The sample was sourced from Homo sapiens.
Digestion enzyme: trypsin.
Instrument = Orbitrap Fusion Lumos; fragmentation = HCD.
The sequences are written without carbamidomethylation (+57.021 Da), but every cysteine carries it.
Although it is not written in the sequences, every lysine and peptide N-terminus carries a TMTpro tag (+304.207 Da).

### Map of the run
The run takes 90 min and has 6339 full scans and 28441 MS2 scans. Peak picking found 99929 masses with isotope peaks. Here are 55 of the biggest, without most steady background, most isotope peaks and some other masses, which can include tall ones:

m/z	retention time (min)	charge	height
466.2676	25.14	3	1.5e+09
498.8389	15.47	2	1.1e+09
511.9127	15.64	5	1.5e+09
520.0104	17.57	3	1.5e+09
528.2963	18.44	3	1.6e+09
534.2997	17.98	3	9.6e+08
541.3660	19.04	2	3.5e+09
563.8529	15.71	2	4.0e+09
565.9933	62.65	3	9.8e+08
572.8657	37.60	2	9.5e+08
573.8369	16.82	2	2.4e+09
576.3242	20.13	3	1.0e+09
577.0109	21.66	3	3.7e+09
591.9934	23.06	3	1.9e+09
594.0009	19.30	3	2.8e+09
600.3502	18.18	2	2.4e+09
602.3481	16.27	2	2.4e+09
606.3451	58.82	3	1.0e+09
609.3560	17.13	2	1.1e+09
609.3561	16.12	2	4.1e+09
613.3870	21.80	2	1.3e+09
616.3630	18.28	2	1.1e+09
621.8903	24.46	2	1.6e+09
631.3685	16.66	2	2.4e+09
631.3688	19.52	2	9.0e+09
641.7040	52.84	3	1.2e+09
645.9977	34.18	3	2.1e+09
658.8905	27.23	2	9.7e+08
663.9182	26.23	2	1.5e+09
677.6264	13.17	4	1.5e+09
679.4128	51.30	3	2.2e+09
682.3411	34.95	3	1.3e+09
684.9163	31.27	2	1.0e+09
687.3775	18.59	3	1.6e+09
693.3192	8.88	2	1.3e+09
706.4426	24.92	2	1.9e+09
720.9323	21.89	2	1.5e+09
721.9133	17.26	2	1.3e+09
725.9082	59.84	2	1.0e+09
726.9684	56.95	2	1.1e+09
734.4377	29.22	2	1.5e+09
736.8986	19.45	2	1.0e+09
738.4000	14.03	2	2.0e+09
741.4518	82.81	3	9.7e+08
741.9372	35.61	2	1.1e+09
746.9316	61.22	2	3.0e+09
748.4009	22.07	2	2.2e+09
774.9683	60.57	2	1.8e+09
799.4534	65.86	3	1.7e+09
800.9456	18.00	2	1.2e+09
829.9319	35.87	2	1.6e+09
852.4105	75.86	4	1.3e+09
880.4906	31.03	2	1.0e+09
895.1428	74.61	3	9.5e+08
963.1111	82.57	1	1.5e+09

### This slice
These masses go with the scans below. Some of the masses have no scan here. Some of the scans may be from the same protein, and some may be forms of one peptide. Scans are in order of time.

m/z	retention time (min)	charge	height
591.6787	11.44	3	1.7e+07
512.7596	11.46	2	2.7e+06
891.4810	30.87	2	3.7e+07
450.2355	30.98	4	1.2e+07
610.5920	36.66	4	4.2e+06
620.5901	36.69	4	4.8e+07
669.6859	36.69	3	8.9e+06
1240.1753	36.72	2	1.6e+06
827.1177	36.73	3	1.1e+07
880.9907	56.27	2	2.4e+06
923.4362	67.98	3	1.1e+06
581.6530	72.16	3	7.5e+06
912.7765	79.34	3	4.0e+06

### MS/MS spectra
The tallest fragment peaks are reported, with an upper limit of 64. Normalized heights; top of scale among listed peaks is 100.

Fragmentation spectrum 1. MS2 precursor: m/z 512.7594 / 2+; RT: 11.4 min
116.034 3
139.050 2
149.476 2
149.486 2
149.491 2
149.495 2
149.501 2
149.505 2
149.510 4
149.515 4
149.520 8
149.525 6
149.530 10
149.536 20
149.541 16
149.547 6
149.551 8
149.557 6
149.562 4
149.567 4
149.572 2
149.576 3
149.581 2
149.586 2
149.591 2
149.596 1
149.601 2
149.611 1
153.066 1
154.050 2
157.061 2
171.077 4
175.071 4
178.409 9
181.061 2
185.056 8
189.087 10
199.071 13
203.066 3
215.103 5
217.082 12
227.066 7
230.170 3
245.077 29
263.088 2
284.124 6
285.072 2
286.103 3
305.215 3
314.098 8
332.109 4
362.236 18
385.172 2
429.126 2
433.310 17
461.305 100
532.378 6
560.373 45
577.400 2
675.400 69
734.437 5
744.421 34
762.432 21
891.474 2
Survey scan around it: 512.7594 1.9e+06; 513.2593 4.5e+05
Ranked matches:
#1 GVVDSED (98%)
Ions assigned: 263.088 y2 | 362.236 b1 | 461.305 b2 | 560.373 b3 | 675.400 b4 | 762.432 b5 | 891.474 b6 | 116.034 y1-H2O | 245.077 y2-H2O | 332.109 y3-H2O | 744.421 b5-H2O | 433.310 a2 | 532.378 a3 | 734.437 a5 | 175.071 int DS-CO | 185.056 int DS-H2O | 189.087 int SE-CO | 199.071 int SE-H2O | 203.066 int DS | 215.103 int VD | 217.082 int SE | 305.215 intact tag

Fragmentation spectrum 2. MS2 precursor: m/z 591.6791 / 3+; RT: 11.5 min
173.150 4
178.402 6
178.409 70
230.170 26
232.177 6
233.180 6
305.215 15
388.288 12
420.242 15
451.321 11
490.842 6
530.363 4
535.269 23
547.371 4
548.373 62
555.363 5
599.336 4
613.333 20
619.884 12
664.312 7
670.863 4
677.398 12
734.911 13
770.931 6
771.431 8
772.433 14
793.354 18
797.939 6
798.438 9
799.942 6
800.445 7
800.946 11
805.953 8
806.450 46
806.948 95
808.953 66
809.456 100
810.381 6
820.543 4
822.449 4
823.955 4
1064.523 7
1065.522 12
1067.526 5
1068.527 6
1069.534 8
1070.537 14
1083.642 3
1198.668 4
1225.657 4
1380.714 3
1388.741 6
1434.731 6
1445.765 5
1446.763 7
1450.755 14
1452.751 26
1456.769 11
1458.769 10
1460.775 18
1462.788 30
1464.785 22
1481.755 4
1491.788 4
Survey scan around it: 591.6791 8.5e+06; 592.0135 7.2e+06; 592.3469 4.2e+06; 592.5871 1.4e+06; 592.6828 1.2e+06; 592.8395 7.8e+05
Ranked matches:
#1 DDEEKPK (99%)
Ions assigned: 451.321 y1 | 548.373 y2 | 490.842 y3 2+ | 555.363 y4 2+ | 619.884 y5 2+ | 677.398 y6 2+ | 420.242 b1 | 535.269 b2 | 664.312 b3 | 793.354 b4 | 1225.657 b5 | 613.333 b5 2+ | 530.363 y2-H2O | 305.215 intact tag

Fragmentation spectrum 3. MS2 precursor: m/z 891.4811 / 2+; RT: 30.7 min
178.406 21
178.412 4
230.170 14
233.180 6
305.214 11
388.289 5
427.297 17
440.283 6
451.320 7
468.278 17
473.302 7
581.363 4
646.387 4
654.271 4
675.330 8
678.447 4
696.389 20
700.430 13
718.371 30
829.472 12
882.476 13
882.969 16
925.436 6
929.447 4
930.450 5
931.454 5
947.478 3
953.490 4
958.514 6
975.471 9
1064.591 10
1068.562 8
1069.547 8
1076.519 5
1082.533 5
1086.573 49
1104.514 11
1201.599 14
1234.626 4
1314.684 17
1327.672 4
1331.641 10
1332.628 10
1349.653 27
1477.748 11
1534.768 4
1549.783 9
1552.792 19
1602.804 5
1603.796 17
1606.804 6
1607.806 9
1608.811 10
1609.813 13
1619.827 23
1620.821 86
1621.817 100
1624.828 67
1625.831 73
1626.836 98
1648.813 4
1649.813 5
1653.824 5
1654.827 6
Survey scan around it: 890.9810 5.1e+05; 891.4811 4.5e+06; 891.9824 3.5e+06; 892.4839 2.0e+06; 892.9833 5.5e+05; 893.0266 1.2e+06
Ranked matches:
#1 YIDQEELNK, carrying a sodium ion in place of a proton (+21.982 Da) at an undetermined site (90%)
Ions assigned: 451.320 y1 | 678.447 y3 | 829.472 y4 | 958.514 y5 | 1086.573 y6 | 1201.599 y7 | 1314.684 y8 | 468.278 b1 | 581.363 b2 | 696.389 b3 | 953.490 b5 | 1104.514 b6 | 1331.641 b8 | 1068.562 y6-H2O | 1069.547 y6-NH3 | 440.283 a1 | 1076.519 a6 | 882.476 precursor-H2O 2+ | 882.969 precursor-NH3 2+ | 305.214 intact tag

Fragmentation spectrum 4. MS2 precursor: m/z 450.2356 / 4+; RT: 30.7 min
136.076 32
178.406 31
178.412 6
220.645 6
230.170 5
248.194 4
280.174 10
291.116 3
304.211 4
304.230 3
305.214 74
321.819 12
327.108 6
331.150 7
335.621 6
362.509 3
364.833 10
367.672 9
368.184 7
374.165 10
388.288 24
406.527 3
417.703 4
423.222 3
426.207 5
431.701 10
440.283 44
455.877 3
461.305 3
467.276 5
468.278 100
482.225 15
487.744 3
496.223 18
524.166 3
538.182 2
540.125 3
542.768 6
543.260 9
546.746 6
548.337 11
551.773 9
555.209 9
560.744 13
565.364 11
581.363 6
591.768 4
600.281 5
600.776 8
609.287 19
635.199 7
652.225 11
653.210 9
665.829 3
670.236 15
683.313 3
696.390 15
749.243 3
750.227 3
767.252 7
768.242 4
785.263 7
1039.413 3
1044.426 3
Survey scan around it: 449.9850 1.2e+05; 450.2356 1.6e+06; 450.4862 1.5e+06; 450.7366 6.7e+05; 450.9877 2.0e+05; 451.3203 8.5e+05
Ranked matches: unknown

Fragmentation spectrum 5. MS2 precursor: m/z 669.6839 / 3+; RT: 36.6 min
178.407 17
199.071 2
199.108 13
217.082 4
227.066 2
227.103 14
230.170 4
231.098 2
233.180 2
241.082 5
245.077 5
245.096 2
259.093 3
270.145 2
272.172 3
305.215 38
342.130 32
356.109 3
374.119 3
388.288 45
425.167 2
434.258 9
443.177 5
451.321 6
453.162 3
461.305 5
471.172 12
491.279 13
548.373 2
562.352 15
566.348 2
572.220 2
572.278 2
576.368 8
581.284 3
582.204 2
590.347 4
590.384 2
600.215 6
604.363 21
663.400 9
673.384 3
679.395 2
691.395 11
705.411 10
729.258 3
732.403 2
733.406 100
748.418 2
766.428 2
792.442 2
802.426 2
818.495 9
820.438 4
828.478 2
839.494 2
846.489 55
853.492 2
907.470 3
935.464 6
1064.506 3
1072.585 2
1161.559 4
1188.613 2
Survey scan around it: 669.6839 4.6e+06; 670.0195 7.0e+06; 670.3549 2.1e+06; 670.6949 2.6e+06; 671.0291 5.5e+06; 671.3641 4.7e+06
Ranked matches:
#1 EGLELPEDEEE(-h2o)K (85%)
#2 EGLELPEDEE(-h2o)EK (5%)
The fragments leave the site open.
Ions assigned (first sequence): 451.321 y1 | 562.352 y2 | 691.395 y3 | 820.438 y4 | 935.464 y5 | 1064.506 y6 | 1161.559 y7 | 581.284 y7 2+ | 434.258 b1 | 491.279 b2 | 604.363 b3 | 733.406 b4 | 846.489 b5 | 1072.585 b7 | 673.384 y3-H2O | 802.426 y4-H2O | 572.278 y7-H2O 2+ | 828.478 b5-H2O | 576.368 a3 | 705.411 a4 | 818.495 a5 | 199.108 int PE-CO | 217.082 int ED-CO | 227.066 int ED-H2O | 227.103 int PE | 231.098 int EE-CO | 241.082 int EE(-h2o) | 245.077 int ED | 259.093 int EE | 342.130 int PED | 356.109 int EDE-H2O | 374.119 int EDE | 471.172 int PEDE | 600.215 int PEDEE | 305.215 intact tag

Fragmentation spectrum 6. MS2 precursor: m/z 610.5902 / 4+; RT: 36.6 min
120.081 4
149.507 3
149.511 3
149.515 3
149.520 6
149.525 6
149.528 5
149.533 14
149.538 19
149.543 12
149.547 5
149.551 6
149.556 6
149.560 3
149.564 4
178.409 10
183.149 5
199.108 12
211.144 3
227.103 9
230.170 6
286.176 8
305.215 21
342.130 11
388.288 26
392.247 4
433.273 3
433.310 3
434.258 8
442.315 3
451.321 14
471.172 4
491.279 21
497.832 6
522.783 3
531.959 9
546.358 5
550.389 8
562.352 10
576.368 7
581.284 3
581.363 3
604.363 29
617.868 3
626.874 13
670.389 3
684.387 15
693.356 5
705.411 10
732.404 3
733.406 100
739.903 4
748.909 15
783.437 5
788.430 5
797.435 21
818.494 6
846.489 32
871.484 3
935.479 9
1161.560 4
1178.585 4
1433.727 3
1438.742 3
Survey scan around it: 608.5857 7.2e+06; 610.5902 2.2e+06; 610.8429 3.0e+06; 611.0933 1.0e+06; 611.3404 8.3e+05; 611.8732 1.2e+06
Against scan 5, this peptide measures about 432.30 Da heavier. The peaks in common include scan 5's b1, b2, b3, b4, b5 and y1. Shifted by that mass, divided by the ion's charge: scan 5's y7 2+ to 797.435 (y8 2+ here).
Ranked matches:
#1 EGLELPEDEEE(-h2o)KK (85%)
Ions assigned: 451.321 y1 | 442.315 y2 2+ | 497.832 y3 2+ | 562.352 y4 2+ | 626.874 y5 2+ | 684.387 y6 2+ | 748.909 y7 2+ | 797.435 y8 2+ | 531.959 y8 3+ | 434.258 b1 | 491.279 b2 | 604.363 b3 | 733.406 b4 | 846.489 b5 | 433.310 y1-H2O | 617.868 y5-H2O 2+ | 739.903 y7-H2O 2+ | 788.430 y8-H2O 2+ | 576.368 a3 | 705.411 a4 | 818.494 a5 | 183.149 int LP-CO | 199.108 int PE-CO | 211.144 int LP | 227.103 int PE | 342.130 int PED | 471.172 int PEDE | 305.215 intact tag

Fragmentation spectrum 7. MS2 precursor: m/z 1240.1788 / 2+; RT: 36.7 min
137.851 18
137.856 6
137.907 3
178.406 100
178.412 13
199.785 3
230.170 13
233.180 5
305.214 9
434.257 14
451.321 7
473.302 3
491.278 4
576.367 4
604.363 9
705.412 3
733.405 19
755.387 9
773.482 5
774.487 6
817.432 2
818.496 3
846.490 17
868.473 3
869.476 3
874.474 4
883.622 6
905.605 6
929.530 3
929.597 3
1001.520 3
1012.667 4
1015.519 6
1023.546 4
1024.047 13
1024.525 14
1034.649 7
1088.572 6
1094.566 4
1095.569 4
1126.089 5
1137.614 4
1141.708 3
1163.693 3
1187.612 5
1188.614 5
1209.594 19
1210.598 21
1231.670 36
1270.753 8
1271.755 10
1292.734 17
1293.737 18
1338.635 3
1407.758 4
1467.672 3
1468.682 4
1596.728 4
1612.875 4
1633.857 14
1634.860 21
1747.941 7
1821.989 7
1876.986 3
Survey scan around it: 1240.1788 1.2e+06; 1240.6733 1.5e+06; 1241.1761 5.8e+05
Compared with scan 6, this peptide measures about 40.01 Da heavier. Shared peaks include scan 6's b1, b2, b3, b4, b5 and y1. Moved by the same mass, divided by the ion's charge: scan 6's y8 2+ to 817.432.
Ranked matches:
#1 EGLELPEDEEEKK, carrying a sodium ion in place of a proton (+21.982 Da) at an undetermined site (90%)
Ions assigned: 451.321 y1 | 883.622 y2 | 1012.667 y3 | 1141.708 y4 | 1270.753 y5 | 1633.857 y8 | 817.432 y8 2+ | 1023.546 y12 2+ | 434.257 b1 | 491.278 b2 | 604.363 b3 | 733.405 b4 | 846.490 b5 | 1094.566 b7 | 1209.594 b8 | 1338.635 b9 | 1467.672 b10 | 1596.728 b11 | 576.367 a3 | 705.412 a4 | 818.496 a5 | 1231.670 precursor-NH3 2+ | 305.214 intact tag | 1095.569 b7 iso1 | 1210.598 b8 iso1 | 1271.755 y5 iso1 | 1468.682 b10 iso1 | 1634.860 y8 iso1

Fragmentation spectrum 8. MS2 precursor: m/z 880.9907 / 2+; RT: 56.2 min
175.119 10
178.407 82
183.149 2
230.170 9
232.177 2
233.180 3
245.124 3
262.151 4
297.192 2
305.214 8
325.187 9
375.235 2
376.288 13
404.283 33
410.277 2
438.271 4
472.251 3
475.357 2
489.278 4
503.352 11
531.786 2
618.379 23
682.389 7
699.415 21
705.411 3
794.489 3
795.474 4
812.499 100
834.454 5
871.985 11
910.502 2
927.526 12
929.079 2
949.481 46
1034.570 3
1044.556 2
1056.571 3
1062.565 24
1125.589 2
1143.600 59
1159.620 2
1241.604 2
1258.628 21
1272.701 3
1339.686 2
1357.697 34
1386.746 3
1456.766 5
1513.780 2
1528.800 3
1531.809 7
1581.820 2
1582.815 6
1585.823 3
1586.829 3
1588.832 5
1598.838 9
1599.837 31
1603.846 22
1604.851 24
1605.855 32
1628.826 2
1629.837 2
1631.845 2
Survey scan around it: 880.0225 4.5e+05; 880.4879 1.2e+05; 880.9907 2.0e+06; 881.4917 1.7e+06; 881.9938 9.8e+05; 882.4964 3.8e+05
Ranked matches:
#1 VVDSEDLPLNISR (85%)
#2 VVDSEDIPLNLSR (10%)
The sequence fits with Ile and with Leu.
Ions assigned (first sequence): 175.119 y1 | 262.151 y2 | 375.235 y3 | 489.278 y4 | 699.415 y6 | 812.499 y7 | 927.526 y8 | 1056.571 y9 | 1143.600 y10 | 1258.628 y11 | 1357.697 y12 | 404.283 b1 | 503.352 b2 | 618.379 b3 | 705.411 b4 | 834.454 b5 | 949.481 b6 | 1062.565 b7 | 1159.620 b8 | 1272.701 b9 | 1386.746 b10 | 245.124 y2-NH3 | 472.251 y4-NH3 | 682.389 y6-NH3 | 794.489 y7-H2O | 795.474 y7-NH3 | 910.502 y8-NH3 | 1125.589 y10-H2O | 1241.604 y11-NH3 | 1339.686 y12-H2O | 1044.556 b7-H2O | 376.288 a1 | 475.357 a2 | 1034.570 a7 | 871.985 precursor-H2O 2+ | 325.187 int PLN | 438.271 int LPLN | 305.214 intact tag

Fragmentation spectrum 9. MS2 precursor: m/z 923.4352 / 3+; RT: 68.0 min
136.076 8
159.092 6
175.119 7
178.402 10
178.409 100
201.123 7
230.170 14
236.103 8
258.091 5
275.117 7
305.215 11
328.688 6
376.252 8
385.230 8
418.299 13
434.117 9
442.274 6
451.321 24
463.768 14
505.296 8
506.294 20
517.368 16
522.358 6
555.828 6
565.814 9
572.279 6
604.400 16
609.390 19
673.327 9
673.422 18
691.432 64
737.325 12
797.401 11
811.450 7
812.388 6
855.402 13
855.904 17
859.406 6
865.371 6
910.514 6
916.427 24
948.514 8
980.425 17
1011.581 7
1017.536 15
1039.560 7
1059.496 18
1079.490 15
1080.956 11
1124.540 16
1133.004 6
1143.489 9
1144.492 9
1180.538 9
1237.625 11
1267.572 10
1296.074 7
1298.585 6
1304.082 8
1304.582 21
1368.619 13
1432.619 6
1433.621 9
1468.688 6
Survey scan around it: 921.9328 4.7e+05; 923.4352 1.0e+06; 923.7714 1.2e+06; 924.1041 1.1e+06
Ranked matches:
#1 LVSSP(ox)CCIVTSTYGWTANM(ox)ER (75%)
Ions assigned: 175.119 y1 | 737.325 y6 | 980.425 y8 | 1143.489 y9 | 1432.619 y12 | 418.299 b1 | 517.368 b2 | 604.400 b3 | 691.432 b4 | 1124.540 b7 | 1237.625 b8 | 572.279 y5-CH4SO | 673.327 y6-CH4SO | 859.406 y7-CH4SO | 916.427 y8-CH4SO | 1079.490 y9-CH4SO | 1180.538 y10-CH4SO | 1267.572 y11-CH4SO | 1368.619 y12-CH4SO | 673.422 b4-H2O | 434.117 int P(ox)CC | 136.076 imm. Y | 159.092 imm. W | 305.215 intact tag | 1144.492 y9 iso1 | 1433.621 y12 iso1

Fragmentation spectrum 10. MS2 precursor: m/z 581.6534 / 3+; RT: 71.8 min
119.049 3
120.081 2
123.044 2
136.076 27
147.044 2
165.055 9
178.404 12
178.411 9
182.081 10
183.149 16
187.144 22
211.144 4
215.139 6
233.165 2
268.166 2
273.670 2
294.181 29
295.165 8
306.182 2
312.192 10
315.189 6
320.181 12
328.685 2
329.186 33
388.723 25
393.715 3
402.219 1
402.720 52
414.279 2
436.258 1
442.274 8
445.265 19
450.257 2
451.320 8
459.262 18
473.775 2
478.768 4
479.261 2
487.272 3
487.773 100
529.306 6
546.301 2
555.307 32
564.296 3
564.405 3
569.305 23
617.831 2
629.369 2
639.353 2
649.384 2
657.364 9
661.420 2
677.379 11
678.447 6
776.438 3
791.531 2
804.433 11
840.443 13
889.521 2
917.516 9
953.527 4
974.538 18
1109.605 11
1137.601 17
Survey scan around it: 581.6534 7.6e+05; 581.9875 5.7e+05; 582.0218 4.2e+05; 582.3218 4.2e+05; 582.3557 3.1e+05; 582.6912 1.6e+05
Ranked matches:
#1 HSQFIGYPITLY (80%)
#2 HSQFLGYPITLY (20%)
The sequence fits with Ile and with Leu.
Ions assigned (first sequence): 182.081 y1 | 295.165 y2 | 442.274 b1 | 529.306 b2 | 657.364 b3 | 329.186 b3 2+ | 804.433 b4 | 402.720 b4 2+ | 917.516 b5 | 459.262 b5 2+ | 974.538 b6 | 487.773 b6 2+ | 1137.601 b7 | 569.305 b7 2+ | 617.831 b8 2+ | 639.353 b3-H2O | 320.181 b3-H2O 2+ | 393.715 b4-H2O 2+ | 450.257 b5-H2O 2+ | 478.768 b6-H2O 2+ | 479.261 b6-NH3 2+ | 414.279 a1 | 629.369 a3 | 776.438 a4 | 889.521 a5 | 1109.605 a7 | 183.149 int PI-CO | 187.144 int IT-CO | 211.144 int PI | 215.139 int IT | 294.181 int PIT-H2O | 312.192 int PIT | 120.081 imm. F | 136.076 imm. Y

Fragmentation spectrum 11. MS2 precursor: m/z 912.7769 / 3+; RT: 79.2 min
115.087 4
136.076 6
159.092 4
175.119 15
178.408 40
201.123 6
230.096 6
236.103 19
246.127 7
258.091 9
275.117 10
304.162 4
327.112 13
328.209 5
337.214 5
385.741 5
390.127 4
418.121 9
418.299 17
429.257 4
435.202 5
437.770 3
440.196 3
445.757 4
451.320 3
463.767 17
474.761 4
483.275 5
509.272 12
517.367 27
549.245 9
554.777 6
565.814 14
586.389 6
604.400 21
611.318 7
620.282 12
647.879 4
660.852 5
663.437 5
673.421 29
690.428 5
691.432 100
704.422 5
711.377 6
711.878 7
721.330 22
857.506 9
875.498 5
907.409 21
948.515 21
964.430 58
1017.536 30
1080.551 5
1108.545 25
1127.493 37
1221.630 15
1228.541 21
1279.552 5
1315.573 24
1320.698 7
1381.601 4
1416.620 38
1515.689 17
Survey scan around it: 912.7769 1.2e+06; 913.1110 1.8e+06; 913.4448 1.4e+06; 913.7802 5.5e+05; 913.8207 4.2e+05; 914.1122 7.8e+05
Ranked matches:
#1 LVSSPCCIVTSTYGWTANMER (99%)
Ions assigned: 175.119 y1 | 304.162 y2 | 435.202 y3 | 549.245 y4 | 620.282 y5 | 721.330 y6 | 907.409 y7 | 964.430 y8 | 1127.493 y9 | 1228.541 y10 | 1315.573 y11 | 1416.620 y12 | 1515.689 y13 | 418.299 b1 | 517.367 b2 | 604.400 b3 | 691.432 b4 | 948.515 b6 | 1108.545 b7 | 1221.630 b8 | 1320.698 b9 | 586.389 b3-H2O | 673.421 b4-H2O | 663.437 a4 | 1080.551 a7 | 201.123 int VT | 230.096 int PC-CO | 258.091 int PC | 418.121 int PCC | 136.076 imm. Y | 159.092 imm. W

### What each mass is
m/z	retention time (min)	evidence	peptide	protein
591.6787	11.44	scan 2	DDEEKPK	HSP90AB1 (or a close relative)
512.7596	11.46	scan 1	GVVDSED	HSP90AB1 (or a close relative)
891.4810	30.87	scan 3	YIDQEELNK, carrying a sodium ion in place of a proton (+21.982 Da) at an undetermined site	HSP90AB1 (or a close relative)
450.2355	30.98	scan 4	no label	-
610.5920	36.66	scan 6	EGLELPEDEEE(-h2o)KK	HSP90AB1 (or a close relative)
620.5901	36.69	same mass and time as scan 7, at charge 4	EGLELPEDEEEKK, carrying a sodium ion in place of a proton (+21.982 Da) at an undetermined site	HSP90AB1 (or a close relative)
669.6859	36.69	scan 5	EGLELPEDEEE(-h2o)K (site uncertain)	HSP90AB1 (or a close relative)
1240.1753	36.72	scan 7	EGLELPEDEEEKK with a sodium ion in place of a proton (+21.982 Da); the site is not settled	HSP90AB1 (or a close relative)
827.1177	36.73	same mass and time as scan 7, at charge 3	EGLELPEDEEEKK + a sodium ion in place of a proton (+21.982 Da) (site open)	HSP90AB1 (or a close relative)
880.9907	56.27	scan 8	VVDSEDLPLNISR	HSP90AB1 (or a close relative)
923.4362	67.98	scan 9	LVSSP(ox)CCIVTSTYGWTANM(ox)ER (uncertain)	HSP90AB1, if the peptide is right
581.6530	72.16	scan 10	HSQFIGYPITLY (I or L uncertain)	HSP90AB1 (or a close relative)
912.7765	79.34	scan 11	LVSSPCCIVTSTYGWTANMER	HSP90AB1

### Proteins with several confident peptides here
- Scans 1, 2, 3, 5, 6, 7, 8, 10 and 11: 8 peptides of Heat shock protein HSP 90-beta (HSP90AB1, P08238). These scans cover residues 205-216, 243-249, 276-284, 379-392, 539-551 and 584-604 of its 724 residues. 7 of the peptides could also come from a close relative. Scan 9 may belong here too.